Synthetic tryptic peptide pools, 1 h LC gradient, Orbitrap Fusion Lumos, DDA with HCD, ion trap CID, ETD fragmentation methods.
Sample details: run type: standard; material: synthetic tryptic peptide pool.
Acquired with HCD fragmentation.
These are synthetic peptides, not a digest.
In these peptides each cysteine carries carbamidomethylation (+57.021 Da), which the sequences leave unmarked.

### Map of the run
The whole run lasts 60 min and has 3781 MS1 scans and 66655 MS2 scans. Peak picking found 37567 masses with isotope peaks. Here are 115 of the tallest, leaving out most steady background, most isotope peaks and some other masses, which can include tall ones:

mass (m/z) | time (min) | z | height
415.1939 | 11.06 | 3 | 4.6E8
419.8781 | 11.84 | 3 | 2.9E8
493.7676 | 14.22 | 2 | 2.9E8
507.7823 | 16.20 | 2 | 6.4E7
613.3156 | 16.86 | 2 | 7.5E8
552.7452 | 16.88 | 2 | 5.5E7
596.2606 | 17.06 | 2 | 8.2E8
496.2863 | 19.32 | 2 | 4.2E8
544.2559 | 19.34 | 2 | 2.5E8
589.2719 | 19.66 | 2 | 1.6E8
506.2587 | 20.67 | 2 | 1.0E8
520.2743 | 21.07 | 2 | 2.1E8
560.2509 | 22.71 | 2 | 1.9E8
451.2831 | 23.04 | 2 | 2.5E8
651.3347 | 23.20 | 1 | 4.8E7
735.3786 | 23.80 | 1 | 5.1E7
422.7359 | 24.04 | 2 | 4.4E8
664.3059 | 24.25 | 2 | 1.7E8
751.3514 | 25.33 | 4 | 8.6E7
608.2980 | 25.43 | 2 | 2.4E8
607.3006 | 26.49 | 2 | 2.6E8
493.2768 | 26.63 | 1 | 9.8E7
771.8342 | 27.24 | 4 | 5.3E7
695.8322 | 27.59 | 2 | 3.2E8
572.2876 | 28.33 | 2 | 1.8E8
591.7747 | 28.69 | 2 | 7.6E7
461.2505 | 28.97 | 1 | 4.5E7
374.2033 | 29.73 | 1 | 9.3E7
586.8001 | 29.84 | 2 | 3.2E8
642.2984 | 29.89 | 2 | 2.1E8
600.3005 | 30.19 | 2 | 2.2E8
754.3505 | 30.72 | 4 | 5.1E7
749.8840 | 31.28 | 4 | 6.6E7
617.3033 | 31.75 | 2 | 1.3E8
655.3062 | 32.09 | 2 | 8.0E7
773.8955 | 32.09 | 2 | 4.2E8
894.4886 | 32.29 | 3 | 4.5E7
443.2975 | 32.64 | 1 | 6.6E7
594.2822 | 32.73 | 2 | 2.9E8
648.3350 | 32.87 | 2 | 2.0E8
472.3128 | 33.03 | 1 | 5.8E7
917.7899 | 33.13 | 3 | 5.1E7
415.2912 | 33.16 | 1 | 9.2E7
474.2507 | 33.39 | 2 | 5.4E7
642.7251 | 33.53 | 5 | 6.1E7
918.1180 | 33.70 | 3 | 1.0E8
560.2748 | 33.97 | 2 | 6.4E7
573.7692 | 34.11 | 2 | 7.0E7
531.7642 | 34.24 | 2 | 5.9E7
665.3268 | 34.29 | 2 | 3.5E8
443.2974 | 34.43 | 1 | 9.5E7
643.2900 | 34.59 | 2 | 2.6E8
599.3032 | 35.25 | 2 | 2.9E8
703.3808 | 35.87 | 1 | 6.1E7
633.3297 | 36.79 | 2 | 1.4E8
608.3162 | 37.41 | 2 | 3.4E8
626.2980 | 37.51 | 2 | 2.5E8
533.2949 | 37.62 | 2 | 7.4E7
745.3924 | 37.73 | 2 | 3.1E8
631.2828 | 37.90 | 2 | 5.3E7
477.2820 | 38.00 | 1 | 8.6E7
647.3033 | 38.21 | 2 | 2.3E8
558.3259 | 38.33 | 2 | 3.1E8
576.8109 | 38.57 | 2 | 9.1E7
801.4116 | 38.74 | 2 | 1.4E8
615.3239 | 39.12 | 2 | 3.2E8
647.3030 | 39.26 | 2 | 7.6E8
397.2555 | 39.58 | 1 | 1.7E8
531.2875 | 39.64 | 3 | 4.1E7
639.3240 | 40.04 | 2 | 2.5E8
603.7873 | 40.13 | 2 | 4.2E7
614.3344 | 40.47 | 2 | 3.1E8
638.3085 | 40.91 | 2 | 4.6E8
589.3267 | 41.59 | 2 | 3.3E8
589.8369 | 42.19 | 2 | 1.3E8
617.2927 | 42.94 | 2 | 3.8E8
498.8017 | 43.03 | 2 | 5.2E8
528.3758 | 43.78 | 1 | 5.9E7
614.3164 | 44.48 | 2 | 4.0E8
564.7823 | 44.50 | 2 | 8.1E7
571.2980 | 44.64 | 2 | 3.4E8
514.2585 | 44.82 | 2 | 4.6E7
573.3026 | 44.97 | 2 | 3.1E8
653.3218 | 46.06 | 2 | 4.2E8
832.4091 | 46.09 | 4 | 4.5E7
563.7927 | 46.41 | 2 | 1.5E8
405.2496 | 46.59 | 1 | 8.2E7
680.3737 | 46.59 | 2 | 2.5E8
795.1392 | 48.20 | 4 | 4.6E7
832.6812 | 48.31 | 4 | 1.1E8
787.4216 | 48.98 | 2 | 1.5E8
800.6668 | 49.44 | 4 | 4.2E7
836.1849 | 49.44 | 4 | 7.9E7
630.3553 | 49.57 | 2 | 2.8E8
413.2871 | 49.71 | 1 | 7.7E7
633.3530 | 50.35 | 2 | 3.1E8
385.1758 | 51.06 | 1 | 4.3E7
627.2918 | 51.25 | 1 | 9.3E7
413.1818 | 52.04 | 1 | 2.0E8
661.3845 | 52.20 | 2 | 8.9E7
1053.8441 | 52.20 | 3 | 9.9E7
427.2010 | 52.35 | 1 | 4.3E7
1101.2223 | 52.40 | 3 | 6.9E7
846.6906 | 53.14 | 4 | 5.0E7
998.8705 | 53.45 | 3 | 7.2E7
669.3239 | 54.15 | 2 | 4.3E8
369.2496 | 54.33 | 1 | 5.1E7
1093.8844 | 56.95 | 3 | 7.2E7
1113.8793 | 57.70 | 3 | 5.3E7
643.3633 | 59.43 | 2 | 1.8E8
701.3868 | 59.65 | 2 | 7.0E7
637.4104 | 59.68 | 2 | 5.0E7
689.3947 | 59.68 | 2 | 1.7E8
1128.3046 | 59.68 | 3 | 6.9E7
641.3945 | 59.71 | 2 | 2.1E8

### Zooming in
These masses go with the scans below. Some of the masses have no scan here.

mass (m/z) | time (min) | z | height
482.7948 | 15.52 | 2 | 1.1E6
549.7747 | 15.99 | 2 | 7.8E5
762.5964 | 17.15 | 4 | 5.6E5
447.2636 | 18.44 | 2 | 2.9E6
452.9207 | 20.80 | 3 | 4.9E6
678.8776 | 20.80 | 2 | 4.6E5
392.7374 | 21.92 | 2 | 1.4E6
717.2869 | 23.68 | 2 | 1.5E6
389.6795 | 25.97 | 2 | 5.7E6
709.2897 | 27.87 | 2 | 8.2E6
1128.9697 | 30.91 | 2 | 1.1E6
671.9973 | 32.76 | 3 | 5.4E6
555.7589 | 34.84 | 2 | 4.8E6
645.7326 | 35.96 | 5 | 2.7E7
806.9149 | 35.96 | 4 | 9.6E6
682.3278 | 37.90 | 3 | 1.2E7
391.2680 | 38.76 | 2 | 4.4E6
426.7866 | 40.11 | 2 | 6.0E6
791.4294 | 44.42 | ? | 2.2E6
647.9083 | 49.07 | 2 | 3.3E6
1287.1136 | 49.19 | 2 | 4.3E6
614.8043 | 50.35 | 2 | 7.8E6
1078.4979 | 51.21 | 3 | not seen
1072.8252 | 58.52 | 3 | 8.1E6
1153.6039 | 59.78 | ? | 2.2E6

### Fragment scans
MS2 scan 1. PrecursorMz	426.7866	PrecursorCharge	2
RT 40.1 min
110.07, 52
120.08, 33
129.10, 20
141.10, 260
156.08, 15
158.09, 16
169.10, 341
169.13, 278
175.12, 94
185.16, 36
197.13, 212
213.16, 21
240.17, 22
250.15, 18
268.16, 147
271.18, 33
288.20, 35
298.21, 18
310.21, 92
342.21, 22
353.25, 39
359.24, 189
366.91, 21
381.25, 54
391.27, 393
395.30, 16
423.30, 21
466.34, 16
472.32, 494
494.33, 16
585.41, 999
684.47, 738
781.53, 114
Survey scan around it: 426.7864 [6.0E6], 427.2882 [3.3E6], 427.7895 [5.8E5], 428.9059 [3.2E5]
Rank 1: APVLLALR
Confidence: confident, 99%
Not ruled out: nothing close
Fragment annotation:
141.10 → a2
158.09 → y1-NH3
169.10 → b2
169.13 → PV-CO internal
175.12 → y1
185.16 → VL-CO internal
197.13 → PV internal
213.16 → VL internal
240.17 → a3
250.15 → b3-H2O
268.16 → b3
271.18 → y2-NH3
288.20 → y2
298.21 → LLA internal
310.21 → PVL internal
342.21 → y3-NH3
353.25 → a4
359.24 → y3
381.25 → b4
391.27 → y7^2
423.30 → PVLL internal
466.34 → a5
472.32 → y4
494.33 → b5
585.41 → y5
684.47 → y6
781.53 → y7

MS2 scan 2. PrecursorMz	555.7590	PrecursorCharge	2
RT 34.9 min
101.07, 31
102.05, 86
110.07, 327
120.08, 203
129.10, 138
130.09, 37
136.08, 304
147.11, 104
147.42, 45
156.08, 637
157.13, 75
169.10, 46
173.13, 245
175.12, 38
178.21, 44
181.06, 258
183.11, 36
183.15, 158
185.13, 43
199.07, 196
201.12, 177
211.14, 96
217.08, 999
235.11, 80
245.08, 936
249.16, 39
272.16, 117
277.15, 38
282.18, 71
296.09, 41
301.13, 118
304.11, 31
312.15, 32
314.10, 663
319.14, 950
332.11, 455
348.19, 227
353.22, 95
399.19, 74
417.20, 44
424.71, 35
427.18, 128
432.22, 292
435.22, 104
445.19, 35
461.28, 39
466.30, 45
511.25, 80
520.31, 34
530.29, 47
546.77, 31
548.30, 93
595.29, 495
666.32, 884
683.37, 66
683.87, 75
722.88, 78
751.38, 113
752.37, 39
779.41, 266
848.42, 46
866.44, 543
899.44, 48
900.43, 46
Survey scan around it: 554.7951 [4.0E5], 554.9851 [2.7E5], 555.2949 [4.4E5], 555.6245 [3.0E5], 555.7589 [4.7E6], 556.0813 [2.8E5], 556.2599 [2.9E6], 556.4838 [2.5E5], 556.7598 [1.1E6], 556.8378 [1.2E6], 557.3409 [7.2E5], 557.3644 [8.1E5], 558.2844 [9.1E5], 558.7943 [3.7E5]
Rank 1: DESLAYIYH
Confidence: confident, 99%
Not ruled out: nothing close
Fragment annotation:
102.05 → E immonium
110.07 → H immonium
136.08 → Y immonium
156.08 → y1
157.13 → LA-CO internal
173.13 → SL-CO internal
183.11 → SL-H2O internal
185.13 → LA internal
201.12 → SL internal
217.08 → a2
235.11 → AY internal
245.08 → b2
249.16 → YI-CO internal
272.16 → SLA internal
277.15 → YI internal
301.13 → y2-H2O
304.11 → a3
314.10 → b3-H2O
319.14 → y2
332.11 → b3
348.19 → LAY internal
417.20 → a4
424.71 → y7-H2O^2
427.18 → b4-H2O
432.22 → y3
435.22 → SLAY internal
445.19 → b4
461.28 → LAYI internal
511.25 → AYIY internal
595.29 → y4
666.32 → y5
779.41 → y6
848.42 → y7-H2O
866.44 → y7

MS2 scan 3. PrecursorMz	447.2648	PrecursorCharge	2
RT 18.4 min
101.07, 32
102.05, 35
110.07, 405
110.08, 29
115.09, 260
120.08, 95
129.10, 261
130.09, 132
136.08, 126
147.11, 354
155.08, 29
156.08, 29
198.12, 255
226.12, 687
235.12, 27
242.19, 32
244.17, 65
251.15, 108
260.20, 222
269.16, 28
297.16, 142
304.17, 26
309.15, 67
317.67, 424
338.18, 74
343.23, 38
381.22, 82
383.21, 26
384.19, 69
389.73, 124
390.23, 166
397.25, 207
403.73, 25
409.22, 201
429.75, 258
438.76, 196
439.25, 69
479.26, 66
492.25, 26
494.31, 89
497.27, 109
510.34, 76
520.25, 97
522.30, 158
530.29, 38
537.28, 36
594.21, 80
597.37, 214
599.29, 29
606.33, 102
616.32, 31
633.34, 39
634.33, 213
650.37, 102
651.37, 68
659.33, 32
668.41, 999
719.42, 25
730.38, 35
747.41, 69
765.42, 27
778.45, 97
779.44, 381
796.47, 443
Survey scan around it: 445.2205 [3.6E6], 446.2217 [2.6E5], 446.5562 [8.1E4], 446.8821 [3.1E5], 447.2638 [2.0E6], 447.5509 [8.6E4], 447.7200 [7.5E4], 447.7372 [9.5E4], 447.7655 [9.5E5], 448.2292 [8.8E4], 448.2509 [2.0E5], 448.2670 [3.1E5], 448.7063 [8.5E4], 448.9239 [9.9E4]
Rank 1: PQASLHLK
Confidence: confident, 99%
Not ruled out: nothing close
Fragment annotation:
101.07 → Q immonium
110.07 → H immonium
129.10 → y1-H2O
130.09 → y1-NH3
147.11 → y1
198.12 → a2
226.12 → b2
242.19 → y2-H2O
251.15 → LH internal
260.20 → y2
269.16 → a3
297.16 → b3
309.15 → b6-NH3^2
317.67 → b6^2
338.18 → SLH internal
384.19 → b4
389.73 → y7-H2O^2
390.23 → y7-NH3^2
397.25 → y3
409.22 → ASLH internal
479.26 → b5-H2O
497.27 → b5
510.34 → y4
597.37 → y5
606.33 → a6
616.32 → b6-H2O
634.33 → b6
668.41 → y6
719.42 → a7
730.38 → b7-NH3
747.41 → b7
778.45 → y7-H2O
779.44 → y7-NH3
796.47 → y7

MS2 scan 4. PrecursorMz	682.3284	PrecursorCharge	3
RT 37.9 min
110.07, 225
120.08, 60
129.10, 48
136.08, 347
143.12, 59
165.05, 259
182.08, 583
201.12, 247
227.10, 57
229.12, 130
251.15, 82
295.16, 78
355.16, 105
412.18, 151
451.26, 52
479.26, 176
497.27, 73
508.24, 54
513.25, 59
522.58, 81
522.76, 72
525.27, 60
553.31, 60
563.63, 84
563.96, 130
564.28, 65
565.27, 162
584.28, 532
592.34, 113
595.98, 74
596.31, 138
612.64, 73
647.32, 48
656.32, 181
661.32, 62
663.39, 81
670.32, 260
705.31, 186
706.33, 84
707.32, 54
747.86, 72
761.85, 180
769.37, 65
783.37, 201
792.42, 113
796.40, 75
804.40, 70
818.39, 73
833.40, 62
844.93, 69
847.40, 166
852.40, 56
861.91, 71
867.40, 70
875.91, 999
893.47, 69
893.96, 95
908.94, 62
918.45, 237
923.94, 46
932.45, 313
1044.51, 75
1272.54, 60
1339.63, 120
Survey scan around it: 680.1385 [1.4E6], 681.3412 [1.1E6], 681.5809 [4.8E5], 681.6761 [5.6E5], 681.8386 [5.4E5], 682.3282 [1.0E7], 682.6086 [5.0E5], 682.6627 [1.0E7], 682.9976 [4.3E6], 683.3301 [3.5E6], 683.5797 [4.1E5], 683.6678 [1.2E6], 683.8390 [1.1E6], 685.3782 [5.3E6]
Rank 1: DILHLAEHDGTHPEQGLY
Confidence: confident, 99%
Not ruled out: nothing close
Fragment annotation:
110.07 → H immonium
136.08 → Y immonium
182.08 → y1
201.12 → a2
227.10 → PE internal
229.12 → b2
251.15 → LH internal
295.16 → y2
355.16 → PEQ internal
412.18 → PEQG internal
451.26 → a4
479.26 → b4
522.76 → b9^2
525.27 → PEQGL internal
592.34 → b5
661.32 → b12-H2O^2
663.39 → b6
670.32 → b12^2
706.33 → y6
783.37 → b14^2
792.42 → b7
847.40 → b15^2
852.40 → y15^2
867.40 → b16-NH3^2
875.91 → b16^2
908.94 → y16^2
923.94 → b17-NH3^2
932.45 → b17^2
1044.51 → b9
1339.63 → b12

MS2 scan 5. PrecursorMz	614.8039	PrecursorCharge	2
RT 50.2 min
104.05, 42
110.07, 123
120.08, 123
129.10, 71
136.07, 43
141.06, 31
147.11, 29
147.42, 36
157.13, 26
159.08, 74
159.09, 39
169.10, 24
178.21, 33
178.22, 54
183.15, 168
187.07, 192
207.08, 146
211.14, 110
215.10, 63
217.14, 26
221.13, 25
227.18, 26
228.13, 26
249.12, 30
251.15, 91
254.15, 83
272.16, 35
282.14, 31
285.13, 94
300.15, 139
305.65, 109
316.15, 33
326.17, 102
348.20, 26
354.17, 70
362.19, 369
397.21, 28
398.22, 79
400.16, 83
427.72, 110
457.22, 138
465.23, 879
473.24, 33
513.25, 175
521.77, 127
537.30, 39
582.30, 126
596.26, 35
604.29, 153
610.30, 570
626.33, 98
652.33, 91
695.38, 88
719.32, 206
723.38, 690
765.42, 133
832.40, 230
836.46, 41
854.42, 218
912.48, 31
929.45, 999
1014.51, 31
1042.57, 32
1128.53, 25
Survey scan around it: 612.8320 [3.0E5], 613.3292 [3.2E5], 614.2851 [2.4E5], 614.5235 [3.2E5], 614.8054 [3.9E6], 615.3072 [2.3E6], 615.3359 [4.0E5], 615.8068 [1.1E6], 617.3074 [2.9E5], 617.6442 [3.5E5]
Rank 1: ADLPLDFHIMG
Confidence: confident, 99%
Not ruled out: nothing close
Fragment annotation:
104.05 → M immonium
110.07 → H immonium
120.08 → F immonium
159.08 → a2
183.15 → LP-CO internal
187.07 → b2
207.08 → y2
211.14 → LP internal
251.15 → HI internal
272.16 → a3
282.14 → b3-H2O
285.13 → FH internal
300.15 → b3
326.17 → DLP internal
397.21 → b4
398.22 → FHI internal
400.16 → DFH internal
457.22 → y4
465.23 → y8^2
473.24 → PLDF internal
513.25 → LDFH internal
521.77 → y9^2
604.29 → y5
610.30 → PLDFH internal
719.32 → y6
723.38 → PLDFHI internal
832.40 → y7
929.45 → y8

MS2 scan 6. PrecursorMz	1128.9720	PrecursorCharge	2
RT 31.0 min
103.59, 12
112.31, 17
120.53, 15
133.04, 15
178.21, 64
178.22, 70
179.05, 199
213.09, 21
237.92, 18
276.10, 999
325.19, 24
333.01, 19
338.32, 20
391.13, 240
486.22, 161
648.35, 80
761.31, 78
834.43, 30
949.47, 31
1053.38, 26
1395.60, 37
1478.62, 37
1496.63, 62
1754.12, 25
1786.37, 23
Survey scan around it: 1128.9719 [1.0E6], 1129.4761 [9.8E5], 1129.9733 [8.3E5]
Rank 1: LTQPHAWDEDSDTPSSVDPC
Confidence: fairly confident, 90%
Not ruled out: nothing close
Fragment annotation:
133.04 → C(cam) immonium
179.05 → y1
213.09 → DP internal
276.10 → y2
325.19 → b3-H2O
391.13 → y3
486.22 → PSSVD internal
648.35 → b6
761.31 → y7
834.43 → b7
1395.60 → b12
1478.62 → b13-H2O
1496.63 → b13

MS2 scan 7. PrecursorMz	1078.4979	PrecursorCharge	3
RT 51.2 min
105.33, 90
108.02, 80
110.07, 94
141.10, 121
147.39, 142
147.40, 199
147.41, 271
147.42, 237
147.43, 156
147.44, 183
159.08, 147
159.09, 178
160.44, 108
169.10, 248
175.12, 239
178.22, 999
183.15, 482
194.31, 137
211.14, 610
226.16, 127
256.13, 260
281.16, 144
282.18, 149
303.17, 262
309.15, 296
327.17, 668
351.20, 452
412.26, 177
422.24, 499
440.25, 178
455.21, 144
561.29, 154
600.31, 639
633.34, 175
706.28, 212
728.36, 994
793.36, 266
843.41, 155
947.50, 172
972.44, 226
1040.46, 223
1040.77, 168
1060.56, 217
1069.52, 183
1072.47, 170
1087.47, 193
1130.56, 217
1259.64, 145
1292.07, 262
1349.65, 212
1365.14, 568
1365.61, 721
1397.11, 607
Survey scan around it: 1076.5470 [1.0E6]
Rank 1: LPASAPLFMLDLYHAM(+15.99)AGDDDEDGAPAEQR via the M+1 peak
Confidence: tentative, 55%
Not ruled out: LPASAPLFM(+15.99)LDLYHAMAGDDDEDGAPAEQR via the M+1 peak, doubtful, 35%
Fragment annotation for the leading candidate:
110.07 → H immonium
141.10 → PA-CO internal
159.08 → AS internal
169.10 → PA internal
175.12 → y1
183.15 → a2
211.14 → b2
256.13 → PAS internal
282.18 → b3
303.17 → y2
327.17 → y6-H2O^2
351.20 → b4-H2O
412.26 → a5
422.24 → b5-H2O
440.25 → b5
600.31 → y5
728.36 → y7
843.41 → y8
972.44 → y9
1040.46 → y29^3
1072.47 → prec-NH3^3
1087.47 → y10
1292.07 → y23^2
1365.61 → b26^2
1397.11 → y25^2

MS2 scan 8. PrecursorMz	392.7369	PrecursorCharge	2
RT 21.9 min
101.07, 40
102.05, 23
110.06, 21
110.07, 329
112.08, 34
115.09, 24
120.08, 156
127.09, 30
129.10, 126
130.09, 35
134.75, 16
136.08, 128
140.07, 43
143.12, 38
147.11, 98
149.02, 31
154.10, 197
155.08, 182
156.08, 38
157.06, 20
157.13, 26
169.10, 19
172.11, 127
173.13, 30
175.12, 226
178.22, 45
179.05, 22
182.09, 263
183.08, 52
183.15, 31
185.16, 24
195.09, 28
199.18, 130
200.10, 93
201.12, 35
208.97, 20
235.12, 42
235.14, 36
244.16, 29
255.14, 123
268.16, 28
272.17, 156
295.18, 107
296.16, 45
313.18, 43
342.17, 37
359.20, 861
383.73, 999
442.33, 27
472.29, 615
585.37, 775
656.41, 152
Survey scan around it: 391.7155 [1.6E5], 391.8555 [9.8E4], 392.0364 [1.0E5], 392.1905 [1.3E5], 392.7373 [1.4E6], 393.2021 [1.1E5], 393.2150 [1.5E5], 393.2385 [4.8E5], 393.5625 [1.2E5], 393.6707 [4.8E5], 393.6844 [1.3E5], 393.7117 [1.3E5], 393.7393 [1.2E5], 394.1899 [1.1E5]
Rank 1: QALISPR
Confidence: confident, 99%
Not ruled out: nothing close
Fragment annotation:
101.07 → a1
172.11 → a2
173.13 → IS-CO internal
175.12 → y1
182.09 → b2-H2O
183.08 → b2-NH3
200.10 → b2
201.12 → IS internal
255.14 → y2-NH3
272.17 → y2
295.18 → b3-H2O
296.16 → b3-NH3
313.18 → b3
342.17 → y3-NH3
359.20 → y3
383.73 → prec-H2O^2
472.29 → y4
585.37 → y5
656.41 → y6

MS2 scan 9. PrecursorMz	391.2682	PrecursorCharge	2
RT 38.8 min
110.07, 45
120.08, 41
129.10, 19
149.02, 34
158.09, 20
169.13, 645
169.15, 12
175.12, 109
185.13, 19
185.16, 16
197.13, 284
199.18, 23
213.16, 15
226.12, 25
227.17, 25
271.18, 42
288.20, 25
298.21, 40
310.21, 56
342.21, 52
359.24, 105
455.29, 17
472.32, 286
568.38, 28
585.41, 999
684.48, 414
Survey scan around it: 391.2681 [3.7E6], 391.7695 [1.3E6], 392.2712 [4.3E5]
Compared with scan 1, this peptide measures about 71.04 Da lighter. Shared peaks include that scan's y1, y2, y3, y4, y5 and y6. Shifted by that mass: that scan's b3 to 197.13 (b2 here), b4 to 310.21 (b3 here).
Rank 1: PVLLALR
Confidence: confident, 99%
Not ruled out: nothing close
Fragment annotation:
158.09 → y1-NH3
169.13 → a2
175.12 → y1
185.13 → LA internal
185.16 → VL-CO internal
197.13 → b2
199.18 → LL-CO internal
213.16 → VL internal
227.17 → LL internal
271.18 → y2-NH3
288.20 → y2
298.21 → LLA internal
310.21 → b3
342.21 → y3-NH3
359.24 → y3
455.29 → y4-NH3
472.32 → y4
568.38 → y5-NH3
585.41 → y5
684.48 → y6

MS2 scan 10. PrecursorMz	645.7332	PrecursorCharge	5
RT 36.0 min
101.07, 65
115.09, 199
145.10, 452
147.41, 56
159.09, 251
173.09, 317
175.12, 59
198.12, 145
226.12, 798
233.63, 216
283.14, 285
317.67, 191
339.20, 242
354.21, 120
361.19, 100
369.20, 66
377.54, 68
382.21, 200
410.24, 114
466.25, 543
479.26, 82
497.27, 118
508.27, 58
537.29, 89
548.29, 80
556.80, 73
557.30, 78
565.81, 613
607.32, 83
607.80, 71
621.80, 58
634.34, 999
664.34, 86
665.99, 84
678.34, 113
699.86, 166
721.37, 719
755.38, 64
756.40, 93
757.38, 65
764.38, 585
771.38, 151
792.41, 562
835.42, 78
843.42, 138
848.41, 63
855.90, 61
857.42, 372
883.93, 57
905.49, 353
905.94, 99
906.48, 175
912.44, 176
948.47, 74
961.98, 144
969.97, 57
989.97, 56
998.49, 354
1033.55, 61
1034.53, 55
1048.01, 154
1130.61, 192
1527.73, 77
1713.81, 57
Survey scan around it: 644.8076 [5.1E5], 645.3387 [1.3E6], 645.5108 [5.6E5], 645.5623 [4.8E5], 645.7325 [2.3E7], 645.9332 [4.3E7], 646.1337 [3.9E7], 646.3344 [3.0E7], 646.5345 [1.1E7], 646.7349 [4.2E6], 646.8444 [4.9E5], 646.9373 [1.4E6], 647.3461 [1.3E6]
Rank 1: TALSNSPHSRYLAEWPQGVPQLASPAPGHR
Confidence: confident, 99%
Not ruled out: nothing close
Fragment annotation:
101.07 → Q immonium
145.10 → a2
159.09 → W immonium
173.09 → b2
175.12 → y1
198.12 → PQ-CO internal
226.12 → PQ internal
233.63 → y4^2
283.14 → PQG internal
317.67 → y6^2
339.20 → PQL internal
361.19 → y7^2
369.20 → y3
377.54 → y11^3
382.21 → PQGV internal
410.24 → PQLA internal
466.25 → y4
479.26 → PQGVP internal
497.27 → PQLAS internal
508.27 → y10-H2O^2
537.29 → y5
556.80 → y11-H2O^2
557.30 → y11-NH3^2
565.81 → y11^2
607.32 → PQGVPQ internal
607.80 → b11^2
634.34 → y6
664.34 → b12^2
665.99 → b18^3
699.86 → b13^2
721.37 → y7
755.38 → b14-H2O^2
756.40 → y15^2
764.38 → b14^2
792.41 → y8
835.42 → b23^3
848.41 → b15-H2O^2
857.42 → b15^2
905.49 → y9
905.94 → b16^2
906.48 → y9+i
969.97 → b17^2
989.97 → b18-NH3^2
998.49 → b18^2
1033.55 → y10
1048.01 → b19^2
1130.61 → y11
1713.81 → b15

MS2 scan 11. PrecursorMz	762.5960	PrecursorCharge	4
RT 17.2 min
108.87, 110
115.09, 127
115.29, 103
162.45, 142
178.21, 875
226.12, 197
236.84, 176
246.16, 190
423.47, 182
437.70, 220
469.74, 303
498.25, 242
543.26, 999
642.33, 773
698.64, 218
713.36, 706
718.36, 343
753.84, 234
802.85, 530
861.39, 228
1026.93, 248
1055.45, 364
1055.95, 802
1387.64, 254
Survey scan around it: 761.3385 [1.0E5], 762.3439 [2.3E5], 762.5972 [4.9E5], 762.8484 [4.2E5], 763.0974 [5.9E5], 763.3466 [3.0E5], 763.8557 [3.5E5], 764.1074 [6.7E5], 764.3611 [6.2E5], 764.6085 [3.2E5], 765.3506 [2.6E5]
Rank 1: GPASSHCQLAHSSSNTVSEDGPQAVSSGHR
Confidence: tentative, 60%
Not ruled out: nothing close
Fragment annotation:
226.12 → b3
469.74 → y9^2
498.25 → y10^2
543.26 → y5
642.33 → y6
713.36 → y7
802.85 → b16-H2O^2
861.39 → b17^2
1026.93 → b20^2
1055.45 → b21^2
1055.95 → b21^2+i

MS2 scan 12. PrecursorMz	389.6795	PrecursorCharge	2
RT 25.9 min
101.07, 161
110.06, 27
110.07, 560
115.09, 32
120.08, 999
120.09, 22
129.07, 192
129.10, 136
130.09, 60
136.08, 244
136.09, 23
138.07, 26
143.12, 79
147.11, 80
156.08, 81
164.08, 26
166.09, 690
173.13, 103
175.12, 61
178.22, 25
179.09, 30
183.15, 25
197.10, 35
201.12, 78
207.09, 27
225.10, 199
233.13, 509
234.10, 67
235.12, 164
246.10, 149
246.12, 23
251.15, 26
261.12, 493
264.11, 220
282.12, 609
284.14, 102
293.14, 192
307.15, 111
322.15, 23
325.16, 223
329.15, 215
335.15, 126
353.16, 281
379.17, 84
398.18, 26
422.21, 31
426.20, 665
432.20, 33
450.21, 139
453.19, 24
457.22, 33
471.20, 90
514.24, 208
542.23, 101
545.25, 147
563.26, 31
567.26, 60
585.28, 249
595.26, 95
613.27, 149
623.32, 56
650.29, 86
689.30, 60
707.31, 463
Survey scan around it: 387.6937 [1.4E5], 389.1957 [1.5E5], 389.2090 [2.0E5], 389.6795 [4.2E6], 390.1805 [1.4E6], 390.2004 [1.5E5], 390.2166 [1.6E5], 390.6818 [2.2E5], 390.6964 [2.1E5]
Rank 1: AGSHPYF
Confidence: confident, 99%
Not ruled out: nothing close
Fragment annotation:
101.07 → a2
110.07 → H immonium
120.08 → F immonium
129.07 → b2
136.08 → Y immonium
166.09 → y1
197.10 → SH-CO internal
207.09 → SH-H2O internal
225.10 → SH internal
233.13 → PY-CO internal
235.12 → HP internal
261.12 → PY internal
264.11 → GSH-H2O internal
282.12 → GSH internal
322.15 → SHP internal
325.16 → a4
329.15 → y2
335.15 → b4-H2O
353.16 → b4
379.17 → GSHP internal
398.18 → HPY internal
422.21 → a5
426.20 → y3
432.20 → b5-H2O
450.21 → b5
545.25 → y4-H2O
563.26 → y4
585.28 → a6
595.26 → b6-H2O
613.27 → b6
650.29 → y5
689.30 → y6-H2O
707.31 → y6

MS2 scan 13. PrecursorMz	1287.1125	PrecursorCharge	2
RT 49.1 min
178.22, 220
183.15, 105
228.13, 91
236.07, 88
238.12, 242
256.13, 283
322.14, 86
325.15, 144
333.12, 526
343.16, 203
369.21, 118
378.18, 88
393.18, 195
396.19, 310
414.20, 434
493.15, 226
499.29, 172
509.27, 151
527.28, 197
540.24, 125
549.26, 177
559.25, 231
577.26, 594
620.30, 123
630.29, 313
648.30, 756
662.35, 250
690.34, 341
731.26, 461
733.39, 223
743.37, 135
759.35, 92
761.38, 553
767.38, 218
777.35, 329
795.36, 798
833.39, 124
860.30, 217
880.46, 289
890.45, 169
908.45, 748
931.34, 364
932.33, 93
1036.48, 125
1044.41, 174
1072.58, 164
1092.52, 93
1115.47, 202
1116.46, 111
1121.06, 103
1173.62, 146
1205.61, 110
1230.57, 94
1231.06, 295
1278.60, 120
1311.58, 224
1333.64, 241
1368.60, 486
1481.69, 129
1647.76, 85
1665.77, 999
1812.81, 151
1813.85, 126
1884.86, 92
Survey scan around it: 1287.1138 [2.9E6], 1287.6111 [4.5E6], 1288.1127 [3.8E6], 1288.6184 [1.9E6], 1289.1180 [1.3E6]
Rank 1: IPGTSAYAFPSLGPVALAEHTCPCG
Confidence: confident, 99%
Not ruled out: nothing close
Fragment annotation:
183.15 → a2
236.07 → y2
238.12 → PGT-H2O internal
256.13 → PGT internal
322.14 → SAY internal
333.12 → y3
343.16 → PGTS internal
369.21 → b4
393.18 → SAYA internal
414.20 → PGTSA internal
493.15 → y4
499.29 → a6
509.27 → b6-H2O
527.28 → b6
577.26 → PGTSAY internal
662.35 → a7
690.34 → b7
731.26 → y6
733.39 → a8
743.37 → b8-H2O
761.38 → b8
833.39 → y16^2
860.30 → y7
880.46 → a9
890.45 → b9-H2O
908.45 → b9
931.34 → y8
932.33 → y8+i
1044.41 → y9
1092.52 → b11
1115.47 → y10
1116.46 → y10+i
1121.06 → b22^2
1205.61 → b12
1230.57 → y24^2
1278.60 → prec-NH3^2
1311.58 → y12
1368.60 → y13
1481.69 → y14
1647.76 → y16-H2O
1665.77 → y16
1812.81 → y17
1813.85 → y17+i

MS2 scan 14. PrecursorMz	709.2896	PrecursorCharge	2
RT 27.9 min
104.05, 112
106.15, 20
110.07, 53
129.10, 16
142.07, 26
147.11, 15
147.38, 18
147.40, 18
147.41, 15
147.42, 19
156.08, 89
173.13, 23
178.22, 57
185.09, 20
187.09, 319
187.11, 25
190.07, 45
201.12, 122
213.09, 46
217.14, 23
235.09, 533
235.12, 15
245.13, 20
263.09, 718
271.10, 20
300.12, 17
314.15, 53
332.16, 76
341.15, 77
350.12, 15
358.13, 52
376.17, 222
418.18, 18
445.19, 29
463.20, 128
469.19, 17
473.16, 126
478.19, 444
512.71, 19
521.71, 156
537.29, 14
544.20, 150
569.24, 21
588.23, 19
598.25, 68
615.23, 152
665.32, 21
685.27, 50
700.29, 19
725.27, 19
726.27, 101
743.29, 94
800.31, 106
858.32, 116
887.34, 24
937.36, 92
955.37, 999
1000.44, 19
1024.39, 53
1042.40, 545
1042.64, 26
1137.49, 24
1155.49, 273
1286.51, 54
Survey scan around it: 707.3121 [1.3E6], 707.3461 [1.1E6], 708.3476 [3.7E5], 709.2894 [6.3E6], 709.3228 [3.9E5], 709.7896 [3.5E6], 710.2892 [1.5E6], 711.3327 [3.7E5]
Rank 1: MMLSPDQAADSDH
Confidence: confident, 99%
Not ruled out: nothing close
Fragment annotation:
104.05 → M immonium
110.07 → H immonium
156.08 → y1
173.13 → LS-CO internal
185.09 → SP internal
201.12 → LS internal
213.09 → PD internal
217.14 → ML-CO internal
235.09 → a2
245.13 → ML internal
263.09 → b2
271.10 → y2
300.12 → SPD internal
314.15 → MLS-H2O internal
332.16 → MLS internal
341.15 → PDQ internal
358.13 → y3
376.17 → b3
445.19 → b4-H2O
463.20 → b4
469.19 → y9-H2O^2
473.16 → y4
478.19 → y9^2
512.71 → y10-H2O^2
521.71 → y10^2
544.20 → y5
569.24 → y11-H2O^2
598.25 → PDQAAD internal
615.23 → y6
700.29 → prec-H2O^2
725.27 → y7-H2O
726.27 → y7-NH3
743.29 → y7
858.32 → y8
937.36 → y9-H2O
955.37 → y9
1024.39 → y10-H2O
1042.40 → y10
1137.49 → y11-H2O
1155.49 → y11
1286.51 → y12

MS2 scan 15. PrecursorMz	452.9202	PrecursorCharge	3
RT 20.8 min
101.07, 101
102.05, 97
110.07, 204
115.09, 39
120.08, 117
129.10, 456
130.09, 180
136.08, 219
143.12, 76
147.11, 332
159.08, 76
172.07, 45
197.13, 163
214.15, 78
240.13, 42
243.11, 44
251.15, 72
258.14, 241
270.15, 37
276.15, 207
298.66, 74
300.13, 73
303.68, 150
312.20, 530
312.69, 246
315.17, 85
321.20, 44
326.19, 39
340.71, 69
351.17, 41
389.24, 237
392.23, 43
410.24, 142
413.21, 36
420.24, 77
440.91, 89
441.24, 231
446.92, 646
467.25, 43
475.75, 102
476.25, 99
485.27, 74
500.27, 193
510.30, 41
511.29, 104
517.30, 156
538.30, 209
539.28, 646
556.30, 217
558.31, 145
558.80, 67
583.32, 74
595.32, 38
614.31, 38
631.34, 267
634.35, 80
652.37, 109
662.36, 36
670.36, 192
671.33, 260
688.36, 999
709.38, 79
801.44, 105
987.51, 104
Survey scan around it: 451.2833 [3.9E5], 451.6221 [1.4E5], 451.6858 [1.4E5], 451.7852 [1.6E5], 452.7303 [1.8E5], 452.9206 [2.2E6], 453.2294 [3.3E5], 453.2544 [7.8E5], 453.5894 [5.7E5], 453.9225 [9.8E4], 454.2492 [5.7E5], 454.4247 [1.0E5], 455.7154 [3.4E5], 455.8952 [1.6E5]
Rank 1: QIKGEIGNQLEK
Confidence: confident, 99%
Not ruled out: nothing close
Fragment annotation:
101.07 → a1
102.05 → E immonium
129.10 → y1-H2O
130.09 → y1-NH3
147.11 → y1
172.07 → GN internal
214.15 → a2
243.11 → NQ internal
258.14 → y2-H2O
270.15 → b5-NH3^2
276.15 → y2
300.13 → GNQ internal
315.17 → KGE internal
326.19 → b6-H2O^2
389.24 → y3
410.24 → b4-NH3
413.21 → IGNQ internal
446.92 → prec-H2O^3
475.75 → b9-H2O^2
476.25 → b9-NH3^2
500.27 → y4-NH3
517.30 → y4
538.30 → b5-H2O
539.28 → b5-NH3
556.30 → b5
614.31 → y5-NH3
631.34 → y5
652.37 → b6-NH3
671.33 → y6-NH3
688.36 → y6
709.38 → b7-NH3
801.44 → y7
987.51 → y9

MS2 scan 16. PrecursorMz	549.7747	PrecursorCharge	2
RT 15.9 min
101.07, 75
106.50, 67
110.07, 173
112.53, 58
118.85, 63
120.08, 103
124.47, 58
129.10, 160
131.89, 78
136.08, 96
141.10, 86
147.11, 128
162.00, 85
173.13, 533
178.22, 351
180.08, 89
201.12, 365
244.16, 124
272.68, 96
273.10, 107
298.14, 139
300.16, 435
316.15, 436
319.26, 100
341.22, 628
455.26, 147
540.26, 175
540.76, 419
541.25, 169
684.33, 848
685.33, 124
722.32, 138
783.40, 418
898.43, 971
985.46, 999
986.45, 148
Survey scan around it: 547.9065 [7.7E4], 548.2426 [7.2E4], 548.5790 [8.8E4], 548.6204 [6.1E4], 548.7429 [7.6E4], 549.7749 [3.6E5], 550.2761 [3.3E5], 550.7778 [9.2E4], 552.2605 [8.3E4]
Rank 1: LSDVNDNPPK
Confidence: confident, 99%
Not ruled out: nothing close
Fragment annotation:
129.10 → y1-H2O
147.11 → y1
173.13 → a2
201.12 → b2
244.16 → y2
298.14 → b3-H2O
316.15 → b3
341.22 → y3
455.26 → y4
684.33 → y6
685.33 → y6+i
783.40 → y7
898.43 → y8
985.46 → y9
986.45 → y9+i

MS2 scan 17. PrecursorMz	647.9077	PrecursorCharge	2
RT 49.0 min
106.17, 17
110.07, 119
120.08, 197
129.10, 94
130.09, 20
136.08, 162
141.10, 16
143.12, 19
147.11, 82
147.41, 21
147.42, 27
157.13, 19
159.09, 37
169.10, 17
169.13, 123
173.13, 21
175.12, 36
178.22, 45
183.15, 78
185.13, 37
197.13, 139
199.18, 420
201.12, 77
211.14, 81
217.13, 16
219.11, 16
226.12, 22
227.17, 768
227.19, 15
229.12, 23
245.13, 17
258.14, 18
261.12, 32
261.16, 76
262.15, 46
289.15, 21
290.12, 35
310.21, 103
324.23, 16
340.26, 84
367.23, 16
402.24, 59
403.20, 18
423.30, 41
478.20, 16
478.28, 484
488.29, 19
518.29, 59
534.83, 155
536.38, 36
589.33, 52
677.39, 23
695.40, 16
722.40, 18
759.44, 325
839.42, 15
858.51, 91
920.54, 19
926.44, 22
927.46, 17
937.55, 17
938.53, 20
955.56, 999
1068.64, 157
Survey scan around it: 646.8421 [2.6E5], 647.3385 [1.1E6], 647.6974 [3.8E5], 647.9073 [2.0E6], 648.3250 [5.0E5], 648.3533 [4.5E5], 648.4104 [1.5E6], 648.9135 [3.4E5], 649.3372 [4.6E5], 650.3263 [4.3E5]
Rank 1: LLLPVLGAGSLNK
Confidence: confident, 99%
Not ruled out: nothing close
Fragment annotation:
129.10 → y1-H2O
130.09 → y1-NH3
147.11 → y1
169.13 → PV-CO internal
173.13 → SL-CO internal
183.15 → LP-CO internal
197.13 → PV internal
199.18 → a2
201.12 → SL internal
211.14 → LP internal
227.17 → b2
258.14 → GSL internal
261.16 → y2
310.21 → LPV internal
324.23 → LLP internal
340.26 → b3
367.23 → PVLG internal
423.30 → LLPV internal
478.28 → y10^2
518.29 → y5
534.83 → y11^2
536.38 → b5
589.33 → y6
759.44 → y8
858.51 → y9
937.55 → y10-H2O
938.53 → y10-NH3
955.56 → y10
1068.64 → y11

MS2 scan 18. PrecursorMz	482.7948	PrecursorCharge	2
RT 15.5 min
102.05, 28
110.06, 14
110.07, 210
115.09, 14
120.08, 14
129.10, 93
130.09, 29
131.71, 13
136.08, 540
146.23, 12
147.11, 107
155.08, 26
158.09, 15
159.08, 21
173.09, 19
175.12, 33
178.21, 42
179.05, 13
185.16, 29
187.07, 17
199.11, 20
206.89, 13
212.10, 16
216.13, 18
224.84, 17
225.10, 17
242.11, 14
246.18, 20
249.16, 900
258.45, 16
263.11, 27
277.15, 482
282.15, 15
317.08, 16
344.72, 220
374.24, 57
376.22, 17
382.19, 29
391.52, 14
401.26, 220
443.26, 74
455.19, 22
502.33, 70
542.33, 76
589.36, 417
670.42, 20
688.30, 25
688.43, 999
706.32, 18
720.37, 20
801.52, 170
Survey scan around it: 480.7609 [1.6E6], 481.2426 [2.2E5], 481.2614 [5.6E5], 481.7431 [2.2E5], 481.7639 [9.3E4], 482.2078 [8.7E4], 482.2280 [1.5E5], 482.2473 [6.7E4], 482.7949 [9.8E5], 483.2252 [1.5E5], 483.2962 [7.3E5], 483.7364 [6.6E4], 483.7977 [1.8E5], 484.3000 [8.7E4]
Rank 1: YLVSKQVK
Confidence: confident, 99%
Not ruled out: nothing close
Fragment annotation:
129.10 → y1-H2O
130.09 → y1-NH3
136.08 → Y immonium
147.11 → y1
216.13 → SK internal
246.18 → y2
249.16 → a2
277.15 → b2
344.72 → y6^2
374.24 → y3
376.22 → b3
401.26 → y7^2
443.26 → VSKQ internal
502.33 → y4
589.36 → y5
670.42 → y6-H2O
688.43 → y6
801.52 → y7

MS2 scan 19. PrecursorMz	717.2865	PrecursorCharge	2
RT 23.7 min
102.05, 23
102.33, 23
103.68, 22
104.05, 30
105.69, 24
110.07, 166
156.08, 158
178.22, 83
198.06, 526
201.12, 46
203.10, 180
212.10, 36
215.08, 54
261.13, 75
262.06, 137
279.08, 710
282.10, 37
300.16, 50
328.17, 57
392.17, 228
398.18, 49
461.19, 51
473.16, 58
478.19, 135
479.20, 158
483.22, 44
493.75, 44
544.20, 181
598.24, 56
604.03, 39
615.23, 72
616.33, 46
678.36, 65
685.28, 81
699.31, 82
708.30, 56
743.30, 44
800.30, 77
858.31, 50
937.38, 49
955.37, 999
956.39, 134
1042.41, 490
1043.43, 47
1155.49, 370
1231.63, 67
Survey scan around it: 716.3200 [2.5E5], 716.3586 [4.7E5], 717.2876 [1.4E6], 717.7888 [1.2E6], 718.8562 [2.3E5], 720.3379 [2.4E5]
Against scan 14, this peptide measures about 15.99 Da heavier. Recurring here: scan 14's y5, y6, y7, y8, y9, y9^2, y10 and y11. Shifted by that mass: scan 14's b2 to 279.08, b3 to 392.17, b4 to 479.20.
Rank 1: MM(+15.99)LSPDQAADSDH
Confidence: fairly confident, 85%
Not ruled out: M(+15.99)MLSPDQAADSDH, doubtful, 10%
Fragment annotation for the leading candidate:
104.05 → M immonium
110.07 → H immonium
156.08 → y1
201.12 → LS internal
215.08 → b2-CH4SO
261.13 → M(+15.99)L internal
279.08 → b2
328.17 → b3-CH4SO
392.17 → b3
461.19 → b4-H2O
473.16 → y4
478.19 → y9^2
479.20 → b4
483.22 → PDQAA internal
544.20 → y5
598.24 → PDQAAD internal
615.23 → y6
685.28 → prec-CH4SO^2
743.30 → y7
858.31 → y8
955.37 → y9
956.39 → y9+i
1042.41 → y10
1043.43 → y10+i
1155.49 → y11

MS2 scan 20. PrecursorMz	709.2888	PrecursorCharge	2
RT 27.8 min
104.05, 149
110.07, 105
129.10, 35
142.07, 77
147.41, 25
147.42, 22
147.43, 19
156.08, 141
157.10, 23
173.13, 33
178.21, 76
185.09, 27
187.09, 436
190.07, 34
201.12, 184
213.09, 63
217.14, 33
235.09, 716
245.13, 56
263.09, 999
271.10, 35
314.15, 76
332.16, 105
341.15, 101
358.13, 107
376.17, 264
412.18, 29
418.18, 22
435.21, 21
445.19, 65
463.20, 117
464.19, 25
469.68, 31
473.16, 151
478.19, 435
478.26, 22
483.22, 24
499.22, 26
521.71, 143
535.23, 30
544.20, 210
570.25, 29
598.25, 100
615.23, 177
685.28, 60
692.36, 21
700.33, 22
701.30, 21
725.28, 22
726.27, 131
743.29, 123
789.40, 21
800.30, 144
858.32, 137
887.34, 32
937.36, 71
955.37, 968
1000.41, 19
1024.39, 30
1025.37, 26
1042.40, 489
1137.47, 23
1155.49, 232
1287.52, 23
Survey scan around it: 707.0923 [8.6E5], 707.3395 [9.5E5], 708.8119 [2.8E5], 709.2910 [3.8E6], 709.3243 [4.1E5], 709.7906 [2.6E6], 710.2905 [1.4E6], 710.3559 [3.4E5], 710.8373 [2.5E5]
Same precursor as scan 14 and at about the same time. Recurring here: scan 14's y6, y7, y8, y9, y9^2, y10, y10^2 and y11.
Rank 1: MMLSPDQAADSDH
Confidence: confident, 99%
Not ruled out: nothing close
Fragment annotation:
104.05 → M immonium
110.07 → H immonium
156.08 → y1
157.10 → SP-CO internal
173.13 → LS-CO internal
185.09 → SP internal
201.12 → LS internal
213.09 → PD internal
217.14 → ML-CO internal
235.09 → a2
245.13 → ML internal
263.09 → b2
271.10 → y2
314.15 → MLS-H2O internal
332.16 → MLS internal
341.15 → PDQ internal
376.17 → b3
412.18 → PDQA internal
435.21 → a4
445.19 → b4-H2O
463.20 → b4
473.16 → y4
478.19 → y9^2
483.22 → PDQAA internal
521.71 → y10^2
544.20 → y5
598.25 → PDQAAD internal
615.23 → y6
725.28 → y7-H2O
726.27 → y7-NH3
743.29 → y7
858.32 → y8
937.36 → y9-H2O
955.37 → y9
1024.39 → y10-H2O
1025.37 → y10-NH3
1042.40 → y10
1137.47 → y11-H2O
1155.49 → y11

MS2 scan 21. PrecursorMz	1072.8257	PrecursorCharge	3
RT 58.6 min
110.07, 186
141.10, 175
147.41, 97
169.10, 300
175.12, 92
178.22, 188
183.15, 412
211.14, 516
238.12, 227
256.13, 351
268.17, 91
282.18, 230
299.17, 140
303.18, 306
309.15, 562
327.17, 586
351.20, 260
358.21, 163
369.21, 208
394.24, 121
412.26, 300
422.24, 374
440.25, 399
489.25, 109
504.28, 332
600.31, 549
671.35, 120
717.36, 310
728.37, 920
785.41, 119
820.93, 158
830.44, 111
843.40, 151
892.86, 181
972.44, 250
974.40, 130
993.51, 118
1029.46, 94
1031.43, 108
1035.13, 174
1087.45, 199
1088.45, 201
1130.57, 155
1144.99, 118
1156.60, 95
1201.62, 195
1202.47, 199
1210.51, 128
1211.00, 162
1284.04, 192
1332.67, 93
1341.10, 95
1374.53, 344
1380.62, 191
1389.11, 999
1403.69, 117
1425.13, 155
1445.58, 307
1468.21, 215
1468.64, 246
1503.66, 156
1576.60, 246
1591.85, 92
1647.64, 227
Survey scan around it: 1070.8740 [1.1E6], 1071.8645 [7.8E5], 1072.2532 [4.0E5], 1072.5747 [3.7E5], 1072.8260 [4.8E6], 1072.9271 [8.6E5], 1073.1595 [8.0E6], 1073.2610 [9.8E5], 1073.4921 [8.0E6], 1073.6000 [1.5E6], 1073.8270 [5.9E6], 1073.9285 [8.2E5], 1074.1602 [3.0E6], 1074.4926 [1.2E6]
Rank 1: LPASAPLFMLDLYHAMAGDDDEDGAPAEQR
Confidence: confident, 99%
Not ruled out: nothing close
Fragment annotation:
110.07 → H immonium
141.10 → PA-CO internal
169.10 → PA internal
175.12 → y1
183.15 → a2
211.14 → b2
238.12 → PAS-H2O internal
256.13 → PAS internal
282.18 → b3
303.18 → y2
327.17 → y6-H2O^2
351.20 → b4-H2O
358.21 → PLF internal
369.21 → b4
412.26 → a5
422.24 → b5-H2O
440.25 → b5
489.25 → PLFM internal
600.31 → y5
671.35 → y6
717.36 → PLFMLD internal
728.37 → y7
785.41 → b14^2
820.93 → b15^2
843.40 → y8
892.86 → y17^2
972.44 → y9
974.40 → y18^2
1035.13 → y29^3
1087.45 → y10
1088.45 → y20^2
1144.99 → y21^2
1156.60 → b11
1202.47 → y11
1210.51 → y22^2
1211.00 → y22^2+i
1284.04 → y23^2
1374.53 → y13
1380.62 → y25-NH3^2
1389.11 → y25^2
1445.58 → y14
1503.66 → y28^2
1576.60 → y15
1647.64 → y16

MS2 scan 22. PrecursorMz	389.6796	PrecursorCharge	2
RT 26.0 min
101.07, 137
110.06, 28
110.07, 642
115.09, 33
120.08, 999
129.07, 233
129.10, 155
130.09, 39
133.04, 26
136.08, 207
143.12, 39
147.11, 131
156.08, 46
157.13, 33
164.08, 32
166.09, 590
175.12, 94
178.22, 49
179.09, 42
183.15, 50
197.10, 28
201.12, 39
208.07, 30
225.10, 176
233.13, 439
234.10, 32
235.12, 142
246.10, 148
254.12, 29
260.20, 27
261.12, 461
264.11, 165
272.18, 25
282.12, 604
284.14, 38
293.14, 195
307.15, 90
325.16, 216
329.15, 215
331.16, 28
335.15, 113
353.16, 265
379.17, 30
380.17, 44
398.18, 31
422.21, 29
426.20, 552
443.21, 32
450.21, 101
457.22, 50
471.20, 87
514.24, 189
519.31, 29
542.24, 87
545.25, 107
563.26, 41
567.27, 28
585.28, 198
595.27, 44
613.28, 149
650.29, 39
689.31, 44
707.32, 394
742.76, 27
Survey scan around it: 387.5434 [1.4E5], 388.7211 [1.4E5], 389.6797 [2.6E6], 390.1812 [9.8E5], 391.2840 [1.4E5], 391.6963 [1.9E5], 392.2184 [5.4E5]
Same precursor as scan 12 and at about the same time. The peaks in common include scan 12's b5, b6, y1, y2, y3, y4, y5 and y6.
Rank 1: AGSHPYF
Confidence: confident, 99%
Not ruled out: nothing close
Fragment annotation:
101.07 → a2
110.07 → H immonium
120.08 → F immonium
129.07 → b2
136.08 → Y immonium
166.09 → y1
197.10 → SH-CO internal
225.10 → SH internal
233.13 → PY-CO internal
235.12 → HP internal
261.12 → PY internal
264.11 → GSH-H2O internal
282.12 → GSH internal
325.16 → a4
329.15 → y2
335.15 → b4-H2O
353.16 → b4
379.17 → GSHP internal
398.18 → HPY internal
422.21 → a5
426.20 → y3
450.21 → b5
545.25 → y4-H2O
563.26 → y4
585.28 → a6
595.27 → b6-H2O
613.28 → b6
650.29 → y5
689.31 → y6-H2O
707.32 → y6

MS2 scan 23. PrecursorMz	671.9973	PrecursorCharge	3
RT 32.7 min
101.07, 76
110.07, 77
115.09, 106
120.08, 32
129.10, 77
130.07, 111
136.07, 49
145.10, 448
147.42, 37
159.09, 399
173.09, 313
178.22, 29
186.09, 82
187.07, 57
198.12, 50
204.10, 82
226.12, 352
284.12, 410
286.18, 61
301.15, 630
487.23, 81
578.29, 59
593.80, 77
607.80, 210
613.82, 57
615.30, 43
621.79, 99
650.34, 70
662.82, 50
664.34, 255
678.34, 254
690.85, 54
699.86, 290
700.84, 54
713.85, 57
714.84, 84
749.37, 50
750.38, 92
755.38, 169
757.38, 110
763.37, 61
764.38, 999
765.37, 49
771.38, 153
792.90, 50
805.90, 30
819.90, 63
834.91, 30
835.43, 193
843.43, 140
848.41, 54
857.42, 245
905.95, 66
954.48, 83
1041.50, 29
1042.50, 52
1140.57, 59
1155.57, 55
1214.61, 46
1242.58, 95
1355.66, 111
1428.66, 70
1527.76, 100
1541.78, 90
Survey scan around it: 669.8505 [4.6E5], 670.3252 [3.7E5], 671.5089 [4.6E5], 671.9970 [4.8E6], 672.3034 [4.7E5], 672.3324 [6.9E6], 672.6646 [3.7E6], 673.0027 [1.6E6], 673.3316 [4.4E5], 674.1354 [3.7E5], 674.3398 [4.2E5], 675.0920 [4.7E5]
Compared with scan 10, this peptide measures about 1210.66 Da lighter. Recurring here: that scan's b2, b11^2, b12^2, b13^2, b14^2, b15^2 and b16^2.
Rank 1: TALSNSPHSRYLAEWPQG
Confidence: confident, 99%
Not ruled out: nothing close
Fragment annotation:
101.07 → Q immonium
110.07 → H immonium
136.07 → Y immonium
145.10 → a2
159.09 → W immonium
173.09 → b2
186.09 → y2-H2O
187.07 → y2-NH3
198.12 → PQ-CO internal
204.10 → y2
226.12 → PQ internal
284.12 → y3-NH3
286.18 → b3
301.15 → y3
607.80 → b11^2
664.34 → b12^2
690.85 → b13-H2O^2
699.86 → b13^2
755.38 → b14-H2O^2
764.38 → b14^2
848.41 → b15-H2O^2
857.42 → b15^2
905.95 → b16^2
1527.76 → b14

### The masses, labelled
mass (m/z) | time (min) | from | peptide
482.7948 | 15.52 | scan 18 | YLVSKQVK
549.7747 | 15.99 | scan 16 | LSDVNDNPPK
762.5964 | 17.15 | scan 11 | GPASSHCQLAHSSSNTVSEDGPQAVSSGHR (uncertain)
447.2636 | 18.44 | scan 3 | PQASLHLK
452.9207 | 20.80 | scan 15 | QIKGEIGNQLEK
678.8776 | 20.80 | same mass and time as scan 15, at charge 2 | QIKGEIGNQLEK
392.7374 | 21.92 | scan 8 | QALISPR
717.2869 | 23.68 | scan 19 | MM(+15.99)LSPDQAADSDH (site uncertain)
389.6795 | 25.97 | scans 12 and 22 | AGSHPYF
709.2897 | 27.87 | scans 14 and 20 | MMLSPDQAADSDH
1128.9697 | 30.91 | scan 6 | LTQPHAWDEDSDTPSSVDPC
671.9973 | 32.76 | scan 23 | TALSNSPHSRYLAEWPQG
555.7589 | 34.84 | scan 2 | DESLAYIYH
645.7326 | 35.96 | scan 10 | TALSNSPHSRYLAEWPQGVPQLASPAPGHR
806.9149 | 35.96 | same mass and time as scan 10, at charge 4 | TALSNSPHSRYLAEWPQGVPQLASPAPGHR
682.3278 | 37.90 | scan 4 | DILHLAEHDGTHPEQGLY
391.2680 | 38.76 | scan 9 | PVLLALR
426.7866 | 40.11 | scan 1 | APVLLALR
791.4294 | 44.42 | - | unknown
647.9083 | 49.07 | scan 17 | LLLPVLGAGSLNK
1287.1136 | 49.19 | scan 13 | IPGTSAYAFPSLGPVALAEHTCPCG
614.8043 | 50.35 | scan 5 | ADLPLDFHIMG
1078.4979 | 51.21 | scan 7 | LPASAPLFMLDLYHAM(+15.99)AGDDDEDGAPAEQR via the M+1 peak (site uncertain)
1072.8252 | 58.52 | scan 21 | LPASAPLFMLDLYHAMAGDDDEDGAPAEQR
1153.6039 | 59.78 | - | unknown